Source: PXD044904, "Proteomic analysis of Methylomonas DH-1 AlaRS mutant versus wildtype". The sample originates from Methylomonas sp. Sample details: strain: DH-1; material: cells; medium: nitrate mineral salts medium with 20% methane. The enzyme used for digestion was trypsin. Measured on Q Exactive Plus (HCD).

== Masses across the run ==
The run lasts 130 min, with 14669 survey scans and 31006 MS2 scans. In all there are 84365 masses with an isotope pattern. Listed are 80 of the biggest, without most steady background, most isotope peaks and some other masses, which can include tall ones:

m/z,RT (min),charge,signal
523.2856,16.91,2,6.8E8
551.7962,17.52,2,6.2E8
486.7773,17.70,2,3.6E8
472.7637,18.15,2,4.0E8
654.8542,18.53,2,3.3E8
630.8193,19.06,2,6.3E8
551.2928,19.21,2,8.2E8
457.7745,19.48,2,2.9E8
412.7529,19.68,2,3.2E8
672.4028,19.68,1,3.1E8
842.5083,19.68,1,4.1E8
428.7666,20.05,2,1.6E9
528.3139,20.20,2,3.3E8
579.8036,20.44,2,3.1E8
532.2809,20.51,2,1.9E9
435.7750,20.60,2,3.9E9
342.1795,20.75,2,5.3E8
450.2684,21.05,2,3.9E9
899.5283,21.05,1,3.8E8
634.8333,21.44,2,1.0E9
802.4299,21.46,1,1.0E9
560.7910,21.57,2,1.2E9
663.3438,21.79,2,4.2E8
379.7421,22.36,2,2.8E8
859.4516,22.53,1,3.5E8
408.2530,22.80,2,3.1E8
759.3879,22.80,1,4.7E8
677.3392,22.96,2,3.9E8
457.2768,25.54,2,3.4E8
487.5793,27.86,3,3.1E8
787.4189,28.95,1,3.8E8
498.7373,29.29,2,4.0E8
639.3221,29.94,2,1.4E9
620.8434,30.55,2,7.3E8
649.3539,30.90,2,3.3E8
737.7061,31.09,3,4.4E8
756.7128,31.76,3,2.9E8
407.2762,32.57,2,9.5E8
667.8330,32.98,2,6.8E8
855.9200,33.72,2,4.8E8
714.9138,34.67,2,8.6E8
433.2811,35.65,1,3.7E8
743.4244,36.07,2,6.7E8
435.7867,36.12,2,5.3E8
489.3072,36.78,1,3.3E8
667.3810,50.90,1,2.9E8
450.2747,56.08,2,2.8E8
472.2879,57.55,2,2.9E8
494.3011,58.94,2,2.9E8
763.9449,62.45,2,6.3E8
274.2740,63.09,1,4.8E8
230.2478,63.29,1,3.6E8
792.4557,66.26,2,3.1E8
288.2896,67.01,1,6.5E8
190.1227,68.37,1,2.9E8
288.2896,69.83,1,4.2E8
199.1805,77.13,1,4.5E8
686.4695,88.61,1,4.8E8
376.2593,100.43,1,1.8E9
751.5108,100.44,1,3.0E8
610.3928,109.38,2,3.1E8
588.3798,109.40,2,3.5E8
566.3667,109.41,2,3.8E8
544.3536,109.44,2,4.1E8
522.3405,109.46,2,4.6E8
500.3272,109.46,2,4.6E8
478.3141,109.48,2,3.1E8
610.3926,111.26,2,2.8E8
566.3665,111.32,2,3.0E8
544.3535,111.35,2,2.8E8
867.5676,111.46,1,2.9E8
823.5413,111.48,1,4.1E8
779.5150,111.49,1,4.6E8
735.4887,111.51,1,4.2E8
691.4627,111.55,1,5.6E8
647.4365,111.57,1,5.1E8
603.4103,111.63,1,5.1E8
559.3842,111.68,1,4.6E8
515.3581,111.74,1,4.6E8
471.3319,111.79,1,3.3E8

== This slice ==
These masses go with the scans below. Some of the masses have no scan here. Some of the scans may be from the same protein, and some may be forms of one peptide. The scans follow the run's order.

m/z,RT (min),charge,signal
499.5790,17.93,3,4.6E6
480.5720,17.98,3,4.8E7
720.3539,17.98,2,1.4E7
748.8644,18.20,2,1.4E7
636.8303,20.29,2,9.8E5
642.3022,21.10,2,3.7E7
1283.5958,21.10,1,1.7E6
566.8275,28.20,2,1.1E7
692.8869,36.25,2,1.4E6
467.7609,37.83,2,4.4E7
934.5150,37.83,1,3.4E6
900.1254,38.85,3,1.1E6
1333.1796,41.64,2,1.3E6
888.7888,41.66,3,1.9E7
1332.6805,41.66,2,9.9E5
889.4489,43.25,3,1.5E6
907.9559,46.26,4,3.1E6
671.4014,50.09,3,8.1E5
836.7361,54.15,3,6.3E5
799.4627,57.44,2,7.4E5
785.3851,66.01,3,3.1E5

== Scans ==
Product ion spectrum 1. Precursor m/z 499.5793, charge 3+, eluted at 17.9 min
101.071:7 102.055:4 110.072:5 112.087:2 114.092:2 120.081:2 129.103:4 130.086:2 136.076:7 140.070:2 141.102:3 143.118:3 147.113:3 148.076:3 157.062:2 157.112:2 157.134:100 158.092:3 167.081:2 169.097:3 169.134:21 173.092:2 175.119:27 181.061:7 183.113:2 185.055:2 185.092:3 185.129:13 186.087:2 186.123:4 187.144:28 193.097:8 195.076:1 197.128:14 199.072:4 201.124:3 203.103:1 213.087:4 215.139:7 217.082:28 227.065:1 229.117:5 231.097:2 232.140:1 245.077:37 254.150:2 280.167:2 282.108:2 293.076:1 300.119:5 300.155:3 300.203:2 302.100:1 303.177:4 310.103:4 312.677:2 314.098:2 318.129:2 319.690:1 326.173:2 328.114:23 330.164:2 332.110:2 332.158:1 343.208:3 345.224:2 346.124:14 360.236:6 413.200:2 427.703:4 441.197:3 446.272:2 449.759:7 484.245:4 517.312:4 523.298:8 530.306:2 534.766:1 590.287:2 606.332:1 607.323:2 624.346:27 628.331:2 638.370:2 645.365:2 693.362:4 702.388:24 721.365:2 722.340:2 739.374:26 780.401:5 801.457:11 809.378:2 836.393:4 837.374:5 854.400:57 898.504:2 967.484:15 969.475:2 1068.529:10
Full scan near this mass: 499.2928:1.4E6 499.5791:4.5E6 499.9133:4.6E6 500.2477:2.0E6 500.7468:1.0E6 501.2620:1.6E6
Sequence: AIDETIDDTYK[+57.0215]R
How sure: likely
Other candidates: -
Assignments: 157.134 is a2 | 854.400 is y6 | 245.077 is internal DE | 217.082 is internal DT | 187.144 is internal TI-CO | 624.346 is y4 | 175.119 is y1 | 739.374 is y5 | 328.114 is internal DET-H2O | 967.484 is y7 | 346.124 is internal DET | 197.128 is internal TI-H2O | 185.129 is b2 | 1068.529 is y8 | 523.298 is y3 | 136.076 is imm Y | 215.139 is internal TI | 360.236 is y2 | 229.117 is internal ID | 837.374 is y6-NH3 | 199.072 is internal DT-H2O | 836.393 is y6-H2O | 102.055 is imm E | 213.087 is internal ET-H2O | 427.703 is y6 2+ | 484.245 is y7 2+ | 158.092 is y1-NH3 | 343.208 is y2-NH3 | 201.124 is internal ID-CO | 300.155 is b3 | 332.110 is internal DDT | 722.340 is y5-NH3 | 330.164 is internal TID | 312.677 is y4 2+ | 721.365 is y5-H2O | 112.087 is imm R-NH3 | 314.098 is internal DDT-H2O | 607.323 is y4-NH3 | 590.287 is y9-H2O 2+ | 231.097 is internal ET | 534.766 is y8 2+ | 203.103 is internal ET-CO | 606.332 is y4-H2O | 227.065 is internal DE-H2O

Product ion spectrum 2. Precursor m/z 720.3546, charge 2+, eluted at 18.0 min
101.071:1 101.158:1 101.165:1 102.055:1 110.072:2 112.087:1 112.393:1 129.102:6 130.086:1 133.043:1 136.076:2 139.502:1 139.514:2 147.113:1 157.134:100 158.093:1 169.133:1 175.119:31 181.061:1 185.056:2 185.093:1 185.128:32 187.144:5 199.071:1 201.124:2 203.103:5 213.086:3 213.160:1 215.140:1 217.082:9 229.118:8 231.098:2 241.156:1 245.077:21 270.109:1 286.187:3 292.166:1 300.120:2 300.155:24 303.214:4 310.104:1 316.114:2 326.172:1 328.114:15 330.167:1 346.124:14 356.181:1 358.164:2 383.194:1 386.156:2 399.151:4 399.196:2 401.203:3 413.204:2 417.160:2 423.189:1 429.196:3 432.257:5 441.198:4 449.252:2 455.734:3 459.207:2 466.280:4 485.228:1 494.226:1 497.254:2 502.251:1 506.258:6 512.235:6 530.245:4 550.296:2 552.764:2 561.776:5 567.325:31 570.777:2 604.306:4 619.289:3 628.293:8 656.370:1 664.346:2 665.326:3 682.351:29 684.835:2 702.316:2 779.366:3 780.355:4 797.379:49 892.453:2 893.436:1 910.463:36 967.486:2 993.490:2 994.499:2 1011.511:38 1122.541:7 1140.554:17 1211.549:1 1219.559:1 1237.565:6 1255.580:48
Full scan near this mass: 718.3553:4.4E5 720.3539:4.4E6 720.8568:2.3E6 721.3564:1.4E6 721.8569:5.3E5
Sequence: AIDETIDDTYKR
How sure: near certain
Other candidates: -
Assignments: 157.134 is a2 | 797.379 is y6 | 1255.580 is y10 | 1011.511 is y8 | 910.463 is y7 | 185.128 is b2 | 175.119 is y1 | 567.325 is y4 | 682.351 is y5 | 300.155 is b3 | 245.077 is internal DE | 1140.554 is y9 | 328.114 is internal DET-H2O | 346.124 is internal DET | 217.082 is internal DT | 229.118 is internal ID | 628.293 is y10 2+ | 1122.541 is y9-H2O | 506.258 is y8 2+ | 1237.565 is y10-H2O | 512.235 is b5-H2O | 187.144 is internal TI-CO | 561.776 is y9-H2O 2+ | 203.103 is internal ET-CO | 466.280 is y3 | 530.245 is b5 | 303.214 is y2 | 780.355 is y6-NH3 | 401.203 is a4 | 455.734 is y7 2+ | 429.196 is b4 | 213.086 is internal ET-H2O | 665.326 is y5-NH3 | 619.289 is y10-H2O 2+ | 779.366 is y6-H2O | 286.187 is y2-NH3 | 459.207 is internal IDET | 994.499 is y8-H2O isotope | 993.490 is y8-H2O | 136.076 is imm Y | 570.777 is y9 2+ | 358.164 is internal IDE | 684.835 is y11 2+ | 231.098 is internal ET | 892.453 is y7-H2O | 449.252 is y3-NH3 | 550.296 is y4-NH3 | 497.254 is y8-H2O 2+ | 664.346 is y5-H2O | 399.196 is y6 2+ | 201.124 is internal ID-CO | 102.055 is imm E | 199.071 is internal DT-H2O | 292.166 is internal YK | 158.093 is y1-NH3 | 330.167 is internal TID | 893.436 is y7-NH3 | 215.140 is internal TI | 502.251 is a5 | 112.087 is imm R-NH3

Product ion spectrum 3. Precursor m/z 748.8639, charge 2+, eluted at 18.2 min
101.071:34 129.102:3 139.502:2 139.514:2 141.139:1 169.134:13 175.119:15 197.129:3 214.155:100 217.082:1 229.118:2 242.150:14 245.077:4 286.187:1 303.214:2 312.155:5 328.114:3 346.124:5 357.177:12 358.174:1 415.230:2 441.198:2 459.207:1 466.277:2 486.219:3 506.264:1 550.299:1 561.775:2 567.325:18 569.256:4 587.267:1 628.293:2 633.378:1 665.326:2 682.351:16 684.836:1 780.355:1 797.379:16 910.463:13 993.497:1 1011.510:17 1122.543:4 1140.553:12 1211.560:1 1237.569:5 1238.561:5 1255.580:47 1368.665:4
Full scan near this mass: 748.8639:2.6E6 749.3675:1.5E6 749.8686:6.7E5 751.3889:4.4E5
Compared with scan 2, this peptide measures about 57.02 Da heavier. Recurring here: scan 2's y6, y7, y8, y8 2+, y9, y10, y10 2+ and y11 2+. Shifted by that mass: that scan's b2 to 242.150, b3 to 357.177, b4 to 486.219, b5 to 587.267.
Sequence: [+57.0215]-AIDETIDDTYKR
How sure: likely
Other candidates: -
Assignments: 214.155 is a2 | 1255.580 is y10 | 101.071 is a1 | 567.325 is y4 | 1011.510 is y8 | 682.351 is y5 | 797.379 is y6 | 175.119 is y1 | 242.150 is b2 | 910.463 is y7 | 357.177 is b3 | 1140.553 is y9 | 1238.561 is y10-NH3 | 346.124 is internal DET | 1237.569 is y10-H2O | 1122.543 is y9-H2O | 569.256 is b5-H2O | 1368.665 is y11 | 245.077 is internal DE | 328.114 is internal DET-H2O | 486.219 is b4 | 466.277 is y3 | 303.214 is y2 | 229.118 is internal ID | 561.775 is y9-H2O 2+ | 628.293 is y10 2+ | 665.326 is y5-NH3 | 587.267 is b5 | 993.497 is y8-H2O | 684.836 is y11 2+ | 780.355 is y6-NH3 | 217.082 is internal DT | 286.187 is y2-NH3 | 459.207 is internal IDET | 550.299 is y4-NH3 | 506.264 is y8 2+

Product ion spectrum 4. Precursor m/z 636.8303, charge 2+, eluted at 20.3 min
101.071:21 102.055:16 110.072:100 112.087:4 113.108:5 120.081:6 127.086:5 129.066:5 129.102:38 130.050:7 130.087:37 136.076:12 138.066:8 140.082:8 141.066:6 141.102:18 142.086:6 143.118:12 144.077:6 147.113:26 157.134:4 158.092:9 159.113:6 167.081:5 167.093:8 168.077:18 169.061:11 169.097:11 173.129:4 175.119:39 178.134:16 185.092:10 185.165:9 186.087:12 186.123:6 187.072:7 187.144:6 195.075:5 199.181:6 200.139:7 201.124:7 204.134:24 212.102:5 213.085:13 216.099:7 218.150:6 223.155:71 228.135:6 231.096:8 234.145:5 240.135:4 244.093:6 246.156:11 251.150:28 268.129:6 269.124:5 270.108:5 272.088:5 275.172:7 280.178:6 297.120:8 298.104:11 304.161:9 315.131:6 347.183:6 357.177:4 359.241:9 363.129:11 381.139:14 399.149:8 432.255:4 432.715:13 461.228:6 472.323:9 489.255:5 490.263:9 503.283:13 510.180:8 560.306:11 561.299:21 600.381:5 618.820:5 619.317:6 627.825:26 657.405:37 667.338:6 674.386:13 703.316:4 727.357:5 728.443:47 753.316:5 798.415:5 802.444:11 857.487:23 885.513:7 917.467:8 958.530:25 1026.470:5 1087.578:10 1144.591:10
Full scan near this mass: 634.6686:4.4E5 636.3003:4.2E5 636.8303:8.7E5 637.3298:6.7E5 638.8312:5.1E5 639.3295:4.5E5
Sequence: QGETEAGQLLAR
How sure: near certain
Other candidates: -
Assignments: 728.443 is y7 | 175.119 is y1 | 657.405 is y6 | 627.825 is precursor-H2O 2+ | 958.530 is y9 | 857.487 is y8 | 101.071 is a1 | 168.077 is b2-H2O | 102.055 is imm E | 186.087 is b2 | 246.156 is y2 | 169.061 is b2-NH3 | 298.104 is b3-NH3 | 1144.591 is y11 | 1087.578 is y10 | 472.323 is y4 | 158.092 is a2 | 359.241 is y3 | 297.120 is b3-H2O | 399.149 is b4-NH3 | 315.131 is b3 | 600.381 is y5 | 112.087 is imm R-NH3

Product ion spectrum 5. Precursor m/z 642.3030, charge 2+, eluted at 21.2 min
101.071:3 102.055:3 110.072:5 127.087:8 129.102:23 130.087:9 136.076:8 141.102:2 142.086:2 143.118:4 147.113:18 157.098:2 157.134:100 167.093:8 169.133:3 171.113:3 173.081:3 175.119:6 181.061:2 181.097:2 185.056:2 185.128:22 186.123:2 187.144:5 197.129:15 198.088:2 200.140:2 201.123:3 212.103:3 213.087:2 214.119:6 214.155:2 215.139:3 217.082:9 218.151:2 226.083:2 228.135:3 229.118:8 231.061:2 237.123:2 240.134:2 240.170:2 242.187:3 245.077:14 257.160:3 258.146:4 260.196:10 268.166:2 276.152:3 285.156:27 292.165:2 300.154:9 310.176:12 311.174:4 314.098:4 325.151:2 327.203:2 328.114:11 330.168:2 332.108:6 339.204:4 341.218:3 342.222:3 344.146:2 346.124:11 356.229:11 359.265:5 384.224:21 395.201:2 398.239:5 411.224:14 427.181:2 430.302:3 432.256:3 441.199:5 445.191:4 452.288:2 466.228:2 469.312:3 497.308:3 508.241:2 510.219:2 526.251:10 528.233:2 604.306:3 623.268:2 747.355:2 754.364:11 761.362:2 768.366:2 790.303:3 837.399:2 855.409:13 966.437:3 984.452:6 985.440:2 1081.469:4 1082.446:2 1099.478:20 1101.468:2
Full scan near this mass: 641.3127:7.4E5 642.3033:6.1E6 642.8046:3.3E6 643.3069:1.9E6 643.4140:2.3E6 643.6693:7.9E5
Relative to scan 2, the neutral mass is about 156.10 Da lighter. Shared peaks include scan 2's b2 and b3. Shifted by that mass: that scan's y2 to 147.113 (y1 here), y3 to 310.176 (y2 here), y4 to 411.224 (y3 here), y5 to 526.251 (y4 here), y7 to 754.364 (y6 here).
Sequence: AIDETIDDTYK
How sure: near certain
Other candidates: -
Assignments: 157.134 is a2 | 129.102 is y1-H2O | 185.128 is b2 | 1099.478 is y9 | 147.113 is y1 | 197.129 is internal TI-H2O | 245.077 is internal DE | 411.224 is y3 | 855.409 is y7 | 310.176 is y2 | 346.124 is internal DET | 328.114 is internal DET-H2O | 754.364 is y6 | 526.251 is y4 | 300.154 is b3 | 130.087 is y1-NH3 | 217.082 is internal DT | 229.118 is internal ID | 136.076 is imm Y | 332.108 is internal DDT | 984.452 is y8 | 187.144 is internal TI-CO | 314.098 is internal DDT-H2O | 1081.469 is y9-H2O | 445.191 is internal TIDD | 215.139 is internal TI | 201.123 is internal ID-CO | 966.437 is y8-H2O | 102.055 is imm E | 1082.446 is y9-NH3 | 837.399 is y7-H2O | 330.168 is internal TID | 292.165 is y2-H2O | 344.146 is internal IDD | 508.241 is y4-H2O | 623.268 is y5-H2O | 231.061 is internal DD

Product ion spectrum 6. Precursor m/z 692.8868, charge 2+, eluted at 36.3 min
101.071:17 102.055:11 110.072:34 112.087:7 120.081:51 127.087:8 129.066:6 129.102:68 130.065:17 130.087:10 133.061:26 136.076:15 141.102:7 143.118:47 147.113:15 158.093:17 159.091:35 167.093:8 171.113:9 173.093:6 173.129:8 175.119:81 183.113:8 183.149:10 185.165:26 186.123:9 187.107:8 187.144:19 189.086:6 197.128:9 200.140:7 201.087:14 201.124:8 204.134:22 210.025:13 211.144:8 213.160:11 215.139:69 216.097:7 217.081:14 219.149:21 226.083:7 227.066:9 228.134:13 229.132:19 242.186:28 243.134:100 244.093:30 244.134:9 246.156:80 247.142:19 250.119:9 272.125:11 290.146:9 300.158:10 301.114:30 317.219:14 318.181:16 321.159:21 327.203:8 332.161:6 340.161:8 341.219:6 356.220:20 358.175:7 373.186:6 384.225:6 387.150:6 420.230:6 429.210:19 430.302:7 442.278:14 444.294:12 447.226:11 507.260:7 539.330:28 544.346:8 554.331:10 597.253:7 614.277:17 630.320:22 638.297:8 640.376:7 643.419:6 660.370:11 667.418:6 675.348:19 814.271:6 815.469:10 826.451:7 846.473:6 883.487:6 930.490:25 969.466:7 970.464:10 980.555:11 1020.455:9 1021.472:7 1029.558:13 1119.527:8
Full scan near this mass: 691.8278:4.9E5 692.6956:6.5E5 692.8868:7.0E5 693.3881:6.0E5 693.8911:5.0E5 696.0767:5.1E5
Sequence: LELVDGDVNLIGK
How sure: near certain
Other candidates: -
Assignments: 243.134 is b2 | 215.139 is a2 | 129.102 is y1-H2O | 930.490 is y9 | 204.134 is y2 | 356.220 is b3 | 147.113 is y1 | 317.219 is y3 | 1029.558 is y10 | 102.055 is imm E | 815.469 is y8 | 130.087 is y1-NH3 | 186.123 is y2-H2O | 187.107 is y2-NH3 | 544.346 is y5 | 430.302 is y4 | 643.419 is y6

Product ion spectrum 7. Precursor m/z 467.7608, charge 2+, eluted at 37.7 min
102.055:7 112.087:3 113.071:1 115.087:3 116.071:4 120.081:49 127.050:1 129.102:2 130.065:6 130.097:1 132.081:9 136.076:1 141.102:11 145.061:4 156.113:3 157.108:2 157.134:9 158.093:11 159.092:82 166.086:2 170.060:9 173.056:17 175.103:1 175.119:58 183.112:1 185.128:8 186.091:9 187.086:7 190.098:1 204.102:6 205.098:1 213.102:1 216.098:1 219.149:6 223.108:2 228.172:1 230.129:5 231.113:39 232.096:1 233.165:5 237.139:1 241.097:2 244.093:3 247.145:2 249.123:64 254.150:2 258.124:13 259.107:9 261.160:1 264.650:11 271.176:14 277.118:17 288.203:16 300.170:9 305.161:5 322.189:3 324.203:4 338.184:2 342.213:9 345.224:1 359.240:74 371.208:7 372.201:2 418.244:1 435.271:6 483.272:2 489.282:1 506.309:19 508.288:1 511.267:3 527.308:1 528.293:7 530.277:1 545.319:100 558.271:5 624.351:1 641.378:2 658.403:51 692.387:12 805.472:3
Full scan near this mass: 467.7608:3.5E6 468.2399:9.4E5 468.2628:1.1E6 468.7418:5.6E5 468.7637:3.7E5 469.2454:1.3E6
Sequence: EFLWALR
How sure: near certain
Other candidates: -
Assignments: 545.319 is y4 | 159.092 is imm W | 359.240 is y3 | 249.123 is a2 | 175.119 is y1 | 658.403 is y5 | 120.081 is imm F | 277.118 is b2 | 288.203 is y2 | 271.176 is y2-NH3 | 258.124 is internal WA | 264.650 is y4-NH3 2+ | 158.093 is y1-NH3 | 342.213 is y3-NH3 | 300.170 is internal LW | 157.134 is internal AL-CO | 259.107 is b2-H2O | 185.128 is internal AL | 102.055 is a1 | 371.208 is internal LWA | 528.293 is y4-NH3 | 233.165 is internal FL-CO | 230.129 is internal WA-CO | 558.271 is b4-H2O | 805.472 is y6 | 112.087 is imm R-NH3 | 157.108 is y1-H2O | 641.378 is y5-NH3 | 261.160 is internal FL | 527.308 is y4-H2O

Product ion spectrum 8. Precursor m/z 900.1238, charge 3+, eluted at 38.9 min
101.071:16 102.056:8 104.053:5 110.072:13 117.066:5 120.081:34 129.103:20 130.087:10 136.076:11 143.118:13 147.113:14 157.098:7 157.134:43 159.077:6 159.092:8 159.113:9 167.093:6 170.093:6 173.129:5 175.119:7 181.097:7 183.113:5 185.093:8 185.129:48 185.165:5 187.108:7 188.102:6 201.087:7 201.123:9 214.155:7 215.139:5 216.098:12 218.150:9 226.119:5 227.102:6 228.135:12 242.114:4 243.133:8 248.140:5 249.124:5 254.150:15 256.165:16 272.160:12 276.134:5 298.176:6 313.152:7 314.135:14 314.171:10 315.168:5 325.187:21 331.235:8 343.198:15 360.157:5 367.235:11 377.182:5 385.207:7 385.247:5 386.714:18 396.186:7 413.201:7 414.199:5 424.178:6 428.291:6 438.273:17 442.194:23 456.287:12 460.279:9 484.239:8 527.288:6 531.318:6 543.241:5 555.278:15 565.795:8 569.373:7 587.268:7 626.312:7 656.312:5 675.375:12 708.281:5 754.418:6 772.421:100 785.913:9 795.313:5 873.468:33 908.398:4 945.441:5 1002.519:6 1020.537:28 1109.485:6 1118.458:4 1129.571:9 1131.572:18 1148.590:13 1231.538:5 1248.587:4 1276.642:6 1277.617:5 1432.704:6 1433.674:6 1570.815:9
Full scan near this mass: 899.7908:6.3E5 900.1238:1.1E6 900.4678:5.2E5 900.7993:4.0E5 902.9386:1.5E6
Sequence: AIASLLSDDKDFSSVQFTPGSAELAK isolated at M+1
How sure: near certain
Other candidates: -
Assignments: 772.421 is y8 | 185.129 is b2 | 157.134 is a2 | 120.081 is imm F | 873.468 is y9 | 1020.537 is y10 | 442.194 is internal PGSAE | 325.187 is b4-H2O | 129.103 is y1-H2O | 386.714 is y8 2+ | 1131.572 is y11-NH3 | 438.273 is b5-H2O | 101.071 is imm Q | 256.165 is b3 | 343.198 is b4 | 555.278 is internal PGSAEL | 254.150 is internal IAS-H2O | 147.113 is y1 | 1148.590 is y11 | 216.098 is internal GSA | 456.287 is b5 | 272.160 is internal IAS | 228.135 is internal VQ | 675.375 is y7 | 314.171 is internal AEL | 130.087 is y1-NH3 | 218.150 is y2 | 1129.571 is b11 | 460.279 is y4 | 159.113 is internal SV-CO | 201.123 is y2-NH3 | 331.235 is y3 | 565.795 is y11-H2O 2+ | 243.133 is internal EL | 102.056 is imm E | 201.087 is internal AE | 385.207 is internal AELA | 187.108 is internal SV | 313.152 is internal PGSA | 159.077 is internal AS | 1433.674 is b14-NH3 | 531.318 is y5 | 1432.704 is b14-H2O | 1002.519 is y10-H2O | 1276.642 is b12 | 248.140 is internal QF-CO | 276.134 is internal QF | 215.139 is internal EL-CO | 377.182 is internal QFT | 385.247 is internal IASL | 315.168 is internal SVQ | 249.124 is internal FT | 242.114 is internal PGS

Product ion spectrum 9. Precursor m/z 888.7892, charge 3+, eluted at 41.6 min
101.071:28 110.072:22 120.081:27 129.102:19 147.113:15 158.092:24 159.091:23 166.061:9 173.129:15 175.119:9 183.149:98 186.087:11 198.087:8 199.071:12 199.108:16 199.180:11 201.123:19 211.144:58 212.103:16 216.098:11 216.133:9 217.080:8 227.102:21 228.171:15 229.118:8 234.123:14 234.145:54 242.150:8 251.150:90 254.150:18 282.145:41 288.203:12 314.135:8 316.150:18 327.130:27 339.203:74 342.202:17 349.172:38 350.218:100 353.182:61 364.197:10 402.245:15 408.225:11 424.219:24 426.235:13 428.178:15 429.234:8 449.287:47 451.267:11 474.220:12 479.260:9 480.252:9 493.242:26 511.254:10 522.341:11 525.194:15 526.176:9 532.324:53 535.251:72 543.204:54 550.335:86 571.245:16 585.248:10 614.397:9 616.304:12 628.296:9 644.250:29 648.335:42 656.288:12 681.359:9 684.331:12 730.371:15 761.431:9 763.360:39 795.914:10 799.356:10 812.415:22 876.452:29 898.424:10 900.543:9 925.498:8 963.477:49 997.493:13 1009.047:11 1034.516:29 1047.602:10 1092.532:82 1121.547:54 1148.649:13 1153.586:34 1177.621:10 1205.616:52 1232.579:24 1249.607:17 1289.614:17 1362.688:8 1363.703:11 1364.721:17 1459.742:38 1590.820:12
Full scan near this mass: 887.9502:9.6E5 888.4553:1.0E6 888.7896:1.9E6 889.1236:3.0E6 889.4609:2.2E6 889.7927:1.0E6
Sequence: LHVVTPNDTDIPLQSASLDIWDSK
How sure: near certain
Other candidates: -
Assignments: 350.218 is b3 | 183.149 is internal IP-CO | 251.150 is b2 | 550.335 is b5 | 1092.532 is b10 | 339.203 is internal PLQ | 535.251 is y4 | 211.144 is internal IP | 543.204 is internal PNDTD | 234.145 is y2 | 1121.547 is y10 | 532.324 is b5-H2O | 1205.616 is b11 | 963.477 is y8 | 449.287 is b4 | 648.335 is y5 | 763.360 is y6 | 349.172 is y3 | 1459.742 is y13 | 876.452 is b8 | 1034.516 is y9 | 101.071 is imm Q | 327.130 is internal PND | 1232.579 is y11-NH3 | 159.091 is imm W | 110.072 is imm H | 201.123 is internal VT | 129.102 is y1-H2O | 316.150 is internal SLD | 342.202 is internal LDI | 1249.607 is y11 | 199.108 is internal TP | 212.103 is internal PN | 428.178 is internal TPND | 147.113 is y1 | 730.371 is y13 2+ | 173.129 is internal VT-CO | 426.235 is internal PLQS | 656.288 is internal PNDTDI | 616.304 is y11-H2O 2+ | 199.071 is internal DT-H2O | 216.098 is internal QS | 522.341 is a5 | 1363.703 is y12 isotope | 1177.621 is a11 | 761.431 is b7 | 480.252 is b9-H2O 2+ | 216.133 is y2-H2O | 242.150 is internal LQ | 217.080 is internal DT | 1362.688 is y12 | 198.087 is internal QS-H2O | 229.118 is internal DI | 429.234 is internal SLDI

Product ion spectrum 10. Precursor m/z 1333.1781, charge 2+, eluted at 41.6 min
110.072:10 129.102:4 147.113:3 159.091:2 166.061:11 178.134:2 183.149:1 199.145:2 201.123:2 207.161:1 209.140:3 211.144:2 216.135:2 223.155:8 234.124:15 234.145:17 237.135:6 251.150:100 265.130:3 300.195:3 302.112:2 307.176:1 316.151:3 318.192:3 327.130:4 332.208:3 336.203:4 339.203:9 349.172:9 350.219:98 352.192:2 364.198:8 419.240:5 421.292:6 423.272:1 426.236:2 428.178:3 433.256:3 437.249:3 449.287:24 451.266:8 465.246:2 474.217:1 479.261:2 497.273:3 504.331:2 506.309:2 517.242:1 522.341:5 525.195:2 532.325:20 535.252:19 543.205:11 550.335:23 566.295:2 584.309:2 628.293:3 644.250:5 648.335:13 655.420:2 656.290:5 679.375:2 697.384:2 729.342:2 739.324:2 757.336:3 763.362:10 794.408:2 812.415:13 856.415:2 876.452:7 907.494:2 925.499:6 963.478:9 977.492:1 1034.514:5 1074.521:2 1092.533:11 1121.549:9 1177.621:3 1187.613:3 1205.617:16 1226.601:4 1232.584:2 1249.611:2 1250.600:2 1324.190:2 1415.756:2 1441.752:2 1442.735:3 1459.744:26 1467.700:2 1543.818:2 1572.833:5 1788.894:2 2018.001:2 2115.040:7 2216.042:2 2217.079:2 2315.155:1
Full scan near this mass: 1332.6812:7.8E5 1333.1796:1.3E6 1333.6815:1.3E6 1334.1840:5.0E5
Sequence: LHVVTPNDTDIPLQSASLDIWDSK isolated at M+1
How sure: near certain
Other candidates: -
Assignments: 251.150 is b2 | 350.219 is b3 | 1459.744 is y13 | 449.287 is b4 | 550.335 is b5 | 532.325 is b5-H2O | 535.252 is y4 | 234.145 is y2 | 1205.617 is b11 | 648.335 is y5 | 1092.533 is b10 | 543.205 is internal PNDTD | 763.362 is y6 | 110.072 is imm H | 963.478 is y8 | 1121.549 is y10 | 349.172 is y3 | 339.203 is internal PLQ | 223.155 is a2 | 876.452 is b8 | 2115.040 is y19 | 237.135 is internal HV | 421.292 is a4 | 1034.514 is y9 | 656.290 is internal PNDTDI | 522.341 is a5 | 1572.833 is y14 | 129.102 is y1-H2O | 327.130 is internal PND | 336.203 is internal HVV | 1177.621 is a11 | 332.208 is b3-H2O | 316.151 is internal SLD | 497.273 is internal PLQSA | 209.140 is internal HV-CO | 428.178 is internal TPND | 147.113 is y1 | 437.249 is internal HVVT | 1187.613 is b11-H2O | 159.091 is imm W | 1249.611 is y11 | 584.309 is internal PLQSAS | 426.236 is internal PLQS | 1232.584 is y11-NH3 | 201.123 is internal VT | 1074.521 is b10-H2O | 216.135 is y2-H2O | 1415.756 is b13 | 211.144 is internal IP | 199.145 is internal VV | 302.112 is internal WD | 1543.818 is b14 | 2315.155 is y21 | 517.242 is y4-H2O | 183.149 is internal IP-CO

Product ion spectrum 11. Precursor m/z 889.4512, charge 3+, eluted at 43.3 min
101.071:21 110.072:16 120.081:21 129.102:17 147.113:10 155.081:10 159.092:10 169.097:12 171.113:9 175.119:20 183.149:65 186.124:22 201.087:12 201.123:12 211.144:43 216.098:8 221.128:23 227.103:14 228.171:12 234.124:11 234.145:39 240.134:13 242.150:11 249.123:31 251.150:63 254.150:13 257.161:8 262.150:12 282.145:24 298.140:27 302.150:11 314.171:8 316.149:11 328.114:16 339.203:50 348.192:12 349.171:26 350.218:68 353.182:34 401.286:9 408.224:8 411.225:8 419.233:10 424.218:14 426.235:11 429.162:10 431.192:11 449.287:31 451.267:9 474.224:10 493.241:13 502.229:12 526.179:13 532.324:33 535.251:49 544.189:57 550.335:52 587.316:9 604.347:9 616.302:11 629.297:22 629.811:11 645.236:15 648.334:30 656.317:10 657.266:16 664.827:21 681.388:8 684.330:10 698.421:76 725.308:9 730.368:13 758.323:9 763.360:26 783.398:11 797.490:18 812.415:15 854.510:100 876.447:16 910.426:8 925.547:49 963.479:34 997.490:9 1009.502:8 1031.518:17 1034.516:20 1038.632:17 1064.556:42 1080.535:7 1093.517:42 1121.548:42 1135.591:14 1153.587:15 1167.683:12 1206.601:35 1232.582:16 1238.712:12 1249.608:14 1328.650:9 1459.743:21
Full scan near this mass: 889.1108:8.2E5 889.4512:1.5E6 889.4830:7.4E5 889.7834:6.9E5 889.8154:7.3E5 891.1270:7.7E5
Sequence: LHVVTPN[+0.9840]DTDIPLQSASLDIWDSK isolated at M+1
How sure: very likely
Other candidates: -
Assignments: 350.218 is b3 | 251.150 is b2 | 544.189 is internal PN[+0.9840]DTD | 550.335 is b5 | 339.203 is internal PLQ | 535.251 is y4 | 1093.517 is b10 | 1121.548 is y10 | 234.145 is y2 | 1206.601 is b11 | 963.479 is y8 | 532.324 is b5-H2O | 449.287 is b4 | 648.334 is y5 | 298.140 is internal SLD-H2O | 763.360 is y6 | 349.171 is y3 | 1459.743 is y13 | 101.071 is imm Q | 1034.516 is y9 | 129.102 is y1-H2O | 1232.582 is y11-NH3 | 328.114 is internal PN[+0.9840]D | 110.072 is imm H | 876.447 is y7 | 1249.608 is y11 | 730.368 is y13 2+ | 502.229 is internal IWDS | 426.235 is internal PLQS | 316.149 is internal SLD | 616.302 is y11-H2O 2+ | 159.092 is imm W | 147.113 is y1 | 429.162 is internal TPN[+0.9840]D | 1009.502 is b19 2+

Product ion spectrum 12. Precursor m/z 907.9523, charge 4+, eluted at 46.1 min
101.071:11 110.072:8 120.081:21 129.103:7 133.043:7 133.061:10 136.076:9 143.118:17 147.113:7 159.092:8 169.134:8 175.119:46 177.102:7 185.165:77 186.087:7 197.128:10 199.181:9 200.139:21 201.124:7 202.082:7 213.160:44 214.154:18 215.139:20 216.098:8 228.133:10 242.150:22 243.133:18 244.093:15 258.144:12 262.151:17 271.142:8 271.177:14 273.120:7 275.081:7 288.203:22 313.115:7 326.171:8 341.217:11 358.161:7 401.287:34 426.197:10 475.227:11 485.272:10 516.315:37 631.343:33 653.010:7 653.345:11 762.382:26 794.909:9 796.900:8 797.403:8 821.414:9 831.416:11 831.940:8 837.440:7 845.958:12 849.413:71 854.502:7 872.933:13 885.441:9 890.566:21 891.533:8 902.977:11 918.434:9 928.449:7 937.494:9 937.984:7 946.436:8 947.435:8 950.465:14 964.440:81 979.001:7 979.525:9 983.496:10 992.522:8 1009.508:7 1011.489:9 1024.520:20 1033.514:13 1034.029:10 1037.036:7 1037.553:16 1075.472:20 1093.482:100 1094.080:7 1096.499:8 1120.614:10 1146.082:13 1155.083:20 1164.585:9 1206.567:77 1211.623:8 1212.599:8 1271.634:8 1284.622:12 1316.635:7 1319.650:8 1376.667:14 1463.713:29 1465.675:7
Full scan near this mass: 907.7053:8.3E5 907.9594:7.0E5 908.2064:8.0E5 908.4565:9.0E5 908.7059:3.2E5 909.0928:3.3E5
Sequence: IVSNAGALEHKPATSTINC[+57.0215]TVSGIIEDSMDDILR isolated at M+1
How sure: very likely
Other candidates: -
Assignments: 1093.482 is y9 | 964.440 is y8 | 185.165 is a2 | 1206.567 is y10 | 849.413 is y7 | 175.119 is y1 | 213.160 is b2 | 516.315 is y4 | 401.287 is y3 | 631.343 is y5 | 1463.713 is y13 | 762.382 is y6 | 288.203 is y2 | 242.150 is internal GAL | 200.139 is internal IN-CO | 1024.520 is b20-H2O 2+ | 1075.472 is y9-H2O | 1155.083 is b23 2+ | 215.139 is internal TI | 243.133 is internal LE | 1376.667 is y12 | 271.177 is y2-NH3 | 1033.514 is b20 2+ | 1146.082 is b23-H2O 2+ | 845.958 is b17 2+ | 258.144 is internal SGI | 902.977 is b18 2+ | 228.133 is internal IN | 1120.614 is b11 | 197.128 is internal TI-H2O | 485.272 is b5 | 992.522 is b10 | 110.072 is imm H | 1319.650 is y11 | 947.435 is y8-H2O isotope | 946.436 is y8-H2O | 1211.623 is b24 2+ | 273.120 is internal SNA | 202.082 is internal SN | 275.081 is internal NC[+57.0215] | 837.440 is b9-H2O | 201.124 is internal TV | 358.161 is internal IED | 133.043 is imm C(cam) | 186.087 is internal NA

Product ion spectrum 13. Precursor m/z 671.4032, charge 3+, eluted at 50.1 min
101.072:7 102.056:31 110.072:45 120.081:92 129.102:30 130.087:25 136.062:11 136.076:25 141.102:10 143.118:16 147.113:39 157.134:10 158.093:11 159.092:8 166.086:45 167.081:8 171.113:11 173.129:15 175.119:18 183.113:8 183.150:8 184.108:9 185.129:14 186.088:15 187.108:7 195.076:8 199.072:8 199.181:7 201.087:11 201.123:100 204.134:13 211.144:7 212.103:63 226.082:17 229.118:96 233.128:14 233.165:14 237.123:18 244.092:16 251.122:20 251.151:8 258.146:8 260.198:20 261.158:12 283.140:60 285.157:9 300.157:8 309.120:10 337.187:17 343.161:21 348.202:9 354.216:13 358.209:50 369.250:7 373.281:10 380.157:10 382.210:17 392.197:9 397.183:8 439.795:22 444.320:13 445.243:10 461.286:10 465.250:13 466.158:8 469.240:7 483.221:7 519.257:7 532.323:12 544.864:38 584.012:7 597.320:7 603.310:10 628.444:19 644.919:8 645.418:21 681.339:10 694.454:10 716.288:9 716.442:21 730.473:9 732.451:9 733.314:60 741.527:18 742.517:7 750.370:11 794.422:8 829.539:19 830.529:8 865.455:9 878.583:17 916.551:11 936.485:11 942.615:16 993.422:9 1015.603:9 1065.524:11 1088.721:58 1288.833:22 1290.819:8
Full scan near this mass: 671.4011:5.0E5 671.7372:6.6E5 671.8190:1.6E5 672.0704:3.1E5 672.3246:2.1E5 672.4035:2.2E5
Sequence: VENPNAVSLPLHLAIALLK
How sure: near certain
Other candidates: -
Assignments: 201.123 is a2 | 229.118 is b2 | 283.140 is internal PNA | 1088.721 is y10 | 110.072 is imm H | 147.113 is y1 | 544.864 is y10 2+ | 102.056 is imm E | 129.102 is y1-H2O | 130.087 is y1-NH3 | 439.795 is y8 2+ | 1288.833 is y12 | 343.161 is b3 | 260.198 is y2 | 628.444 is y6 | 741.527 is y7 | 878.583 is y8 | 382.210 is internal PNAV | 444.320 is y4 | 532.323 is internal PLHLA | 373.281 is y3 | 461.286 is internal LPLH | 694.454 is y13 2+ | 285.157 is internal NAV | 348.202 is internal PLH | 644.919 is y12 2+ | 258.146 is internal AVS | 397.183 is internal NPNA | 369.250 is internal LAIA | 469.240 is internal PNAVS

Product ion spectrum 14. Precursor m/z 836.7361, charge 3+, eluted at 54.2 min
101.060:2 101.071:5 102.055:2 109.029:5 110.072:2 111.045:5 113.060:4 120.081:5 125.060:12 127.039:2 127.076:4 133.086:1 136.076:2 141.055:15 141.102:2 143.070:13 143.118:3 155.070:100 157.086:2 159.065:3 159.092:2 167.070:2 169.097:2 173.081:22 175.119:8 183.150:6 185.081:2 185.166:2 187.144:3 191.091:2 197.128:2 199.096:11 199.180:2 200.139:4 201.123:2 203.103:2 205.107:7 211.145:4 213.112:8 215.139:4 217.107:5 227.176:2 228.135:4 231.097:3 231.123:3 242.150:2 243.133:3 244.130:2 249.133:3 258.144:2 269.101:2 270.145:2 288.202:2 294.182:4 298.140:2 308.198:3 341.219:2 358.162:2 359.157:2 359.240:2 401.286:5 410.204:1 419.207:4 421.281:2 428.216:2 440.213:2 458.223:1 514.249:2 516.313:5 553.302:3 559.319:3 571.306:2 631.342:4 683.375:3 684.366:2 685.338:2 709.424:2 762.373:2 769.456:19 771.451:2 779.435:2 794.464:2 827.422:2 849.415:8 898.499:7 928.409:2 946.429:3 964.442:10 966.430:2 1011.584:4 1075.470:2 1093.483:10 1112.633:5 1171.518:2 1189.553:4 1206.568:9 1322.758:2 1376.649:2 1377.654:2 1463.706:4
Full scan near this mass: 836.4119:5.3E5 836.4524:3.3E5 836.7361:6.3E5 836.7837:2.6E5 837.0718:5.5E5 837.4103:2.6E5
Sequence: PATSTINC[+57.0215]TVSGIIEDSMDDILR
How sure: near certain
Other candidates: -
Assignments: 964.442 is y8 | 1093.483 is y9 | 1206.568 is y10 | 849.415 is y7 | 175.119 is y1 | 516.313 is y4 | 401.286 is y3 | 631.342 is y5 | 1463.706 is y13 | 1189.553 is b12 | 553.302 is b6-H2O | 946.429 is b9 | 244.130 is internal VSG | 288.202 is y2 | 1075.470 is y9-H2O | 762.373 is y6 | 169.097 is b2 | 571.306 is b6 | 242.150 is a3 | 928.409 is b9-H2O | 358.162 is internal IED | 440.213 is b5-H2O | 258.144 is internal SGI | 270.145 is b3 | 102.055 is imm E | 141.102 is a2 | 458.223 is b5

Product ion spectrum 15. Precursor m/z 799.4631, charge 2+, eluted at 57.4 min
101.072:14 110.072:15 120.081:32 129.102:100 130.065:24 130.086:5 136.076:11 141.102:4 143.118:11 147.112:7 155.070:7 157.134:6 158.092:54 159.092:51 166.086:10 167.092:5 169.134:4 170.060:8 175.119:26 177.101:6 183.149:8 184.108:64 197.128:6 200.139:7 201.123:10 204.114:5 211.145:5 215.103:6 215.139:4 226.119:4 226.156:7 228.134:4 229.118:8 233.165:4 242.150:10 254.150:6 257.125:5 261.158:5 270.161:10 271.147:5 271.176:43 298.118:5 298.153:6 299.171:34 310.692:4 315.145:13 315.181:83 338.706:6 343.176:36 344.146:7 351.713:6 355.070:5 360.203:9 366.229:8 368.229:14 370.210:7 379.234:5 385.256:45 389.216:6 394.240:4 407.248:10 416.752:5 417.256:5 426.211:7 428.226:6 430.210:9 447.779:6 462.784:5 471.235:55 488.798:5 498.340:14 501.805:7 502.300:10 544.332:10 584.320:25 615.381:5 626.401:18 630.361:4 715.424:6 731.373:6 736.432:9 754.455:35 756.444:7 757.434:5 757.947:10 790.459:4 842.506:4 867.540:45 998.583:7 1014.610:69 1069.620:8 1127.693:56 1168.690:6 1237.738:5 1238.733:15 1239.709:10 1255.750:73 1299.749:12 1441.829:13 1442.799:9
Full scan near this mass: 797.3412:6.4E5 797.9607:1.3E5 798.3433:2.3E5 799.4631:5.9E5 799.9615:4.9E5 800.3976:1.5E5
Sequence: [+57.0215]-VWQLFLQQLPIR
How sure: very likely
Other candidates: -
Assignments: 129.102 is a1 | 315.181 is a2 | 1255.750 is y10 | 1014.610 is y8 | 1127.693 is y9 | 471.235 is b3 | 158.092 is y1-NH3 | 159.092 is imm W | 385.256 is y3 | 867.540 is y7 | 271.176 is y2-NH3 | 343.176 is b2 | 754.455 is y6 | 120.081 is imm F | 175.119 is y1 | 584.320 is b4 | 626.401 is y5 | 1238.733 is y10-NH3 | 498.340 is y4 | 368.229 is y3-NH3 | 101.072 is imm Q | 1441.829 is y11 | 315.145 is internal WQ | 242.150 is internal QL | 502.300 is internal QLFL | 183.149 is internal LP-CO | 370.210 is internal LQQ | 389.216 is internal QLF | 428.226 is internal WQL | 261.158 is internal LF | 211.145 is internal LP | 257.125 is internal QQ | 233.165 is internal LF-CO | 790.459 is precursor-H2O 2+

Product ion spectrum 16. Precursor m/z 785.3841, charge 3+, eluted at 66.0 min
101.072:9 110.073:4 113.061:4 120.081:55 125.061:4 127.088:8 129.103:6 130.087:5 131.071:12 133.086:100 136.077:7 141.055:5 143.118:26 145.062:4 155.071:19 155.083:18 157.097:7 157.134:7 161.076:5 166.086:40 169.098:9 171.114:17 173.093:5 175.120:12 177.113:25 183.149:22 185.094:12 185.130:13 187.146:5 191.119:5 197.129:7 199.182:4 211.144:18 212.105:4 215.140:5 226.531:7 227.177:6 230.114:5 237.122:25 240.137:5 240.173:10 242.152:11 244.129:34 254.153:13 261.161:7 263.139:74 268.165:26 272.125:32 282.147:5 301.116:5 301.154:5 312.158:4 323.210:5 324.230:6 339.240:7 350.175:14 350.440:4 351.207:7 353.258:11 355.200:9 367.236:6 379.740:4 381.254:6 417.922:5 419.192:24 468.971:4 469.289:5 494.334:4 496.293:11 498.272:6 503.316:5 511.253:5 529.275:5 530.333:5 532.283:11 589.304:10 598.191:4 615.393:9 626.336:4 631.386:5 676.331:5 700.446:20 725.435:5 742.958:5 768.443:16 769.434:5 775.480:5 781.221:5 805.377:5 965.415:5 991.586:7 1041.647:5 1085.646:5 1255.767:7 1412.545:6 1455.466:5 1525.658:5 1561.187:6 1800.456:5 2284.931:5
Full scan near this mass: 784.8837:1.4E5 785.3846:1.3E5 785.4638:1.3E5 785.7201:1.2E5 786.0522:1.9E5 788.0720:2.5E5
Sequence: no reliable match

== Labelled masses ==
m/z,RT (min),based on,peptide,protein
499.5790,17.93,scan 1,AIDETIDDTYK[+57.0215]R (uncertain),"Vitamin B12-dependent ribonucleotide reductase (A0A291IHY7), if the peptide is right"
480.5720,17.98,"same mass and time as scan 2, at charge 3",AIDETIDDTYKR,Vitamin B12-dependent ribonucleotide reductase (A0A291IHY7)
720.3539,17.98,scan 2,AIDETIDDTYKR,Vitamin B12-dependent ribonucleotide reductase (A0A291IHY7)
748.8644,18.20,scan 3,[+57.0215]-AIDETIDDTYKR (uncertain),"Vitamin B12-dependent ribonucleotide reductase (A0A291IHY7), if the peptide is right"
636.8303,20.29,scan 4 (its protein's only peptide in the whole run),QGETEAGQLLAR,DUF1156 domain-containing protein (A0AA91DBB1) (rests on one peptide)
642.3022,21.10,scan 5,AIDETIDDTYK,Vitamin B12-dependent ribonucleotide reductase (A0A291IHY7)
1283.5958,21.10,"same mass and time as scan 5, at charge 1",AIDETIDDTYK,Vitamin B12-dependent ribonucleotide reductase (A0A291IHY7)
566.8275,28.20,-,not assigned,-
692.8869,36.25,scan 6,LELVDGDVNLIGK,DUF748 domain-containing protein (A0AA91I355)
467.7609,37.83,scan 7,EFLWALR,Vitamin B12-dependent ribonucleotide reductase (A0A291IHY7)
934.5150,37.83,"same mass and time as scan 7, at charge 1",EFLWALR,Vitamin B12-dependent ribonucleotide reductase (A0A291IHY7)
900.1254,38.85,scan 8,AIASLLSDDKDFSSVQFTPGSAELAK isolated at M+1,DUF748 domain-containing protein (A0AA91I355)
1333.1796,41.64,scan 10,LHVVTPNDTDIPLQSASLDIWDSK isolated at M+1,Vitamin B12-dependent ribonucleotide reductase (A0A291IHY7)
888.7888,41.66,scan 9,LHVVTPNDTDIPLQSASLDIWDSK,Vitamin B12-dependent ribonucleotide reductase (A0A291IHY7)
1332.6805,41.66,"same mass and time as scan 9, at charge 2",LHVVTPNDTDIPLQSASLDIWDSK,Vitamin B12-dependent ribonucleotide reductase (A0A291IHY7)
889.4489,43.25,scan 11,LHVVTPN[+0.9840]DTDIPLQSASLDIWDSK isolated at M+1,Vitamin B12-dependent ribonucleotide reductase (A0A291IHY7)
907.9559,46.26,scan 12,IVSNAGALEHKPATSTINC[+57.0215]TVSGIIEDSMDDILR isolated at M+1,Vitamin B12-dependent ribonucleotide reductase (A0A291IHY7)
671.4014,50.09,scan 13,VENPNAVSLPLHLAIALLK,DUF748 domain-containing protein (A0AA91I355)
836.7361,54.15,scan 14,PATSTINC[+57.0215]TVSGIIEDSMDDILR,Vitamin B12-dependent ribonucleotide reductase (A0A291IHY7)
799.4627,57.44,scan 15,[+57.0215]-VWQLFLQQLPIR,DUF748 domain-containing protein (A0AA91I355)
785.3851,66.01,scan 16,not assigned,-

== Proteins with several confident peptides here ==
- Scans 2, 5, 7, 9, 10, 11, 12 and 14: 6 peptides of Vitamin B12-dependent ribonucleotide reductase (A1356_12790, A0A291IHY7, Methylomonas koyamae). These scans cover residues 5-28, 38-49, 70-76 and 85-118 of its 716 residues. Scans 1 and 3 may belong here too.
- Scans 6, 8, 13 and 15: 4 peptides of DUF748 domain-containing protein (A1356_02855, A0AA91I355, Methylomonas koyamae). These scans cover residues 238-249, 469-481, 729-747 and 792-817 of its 994 residues.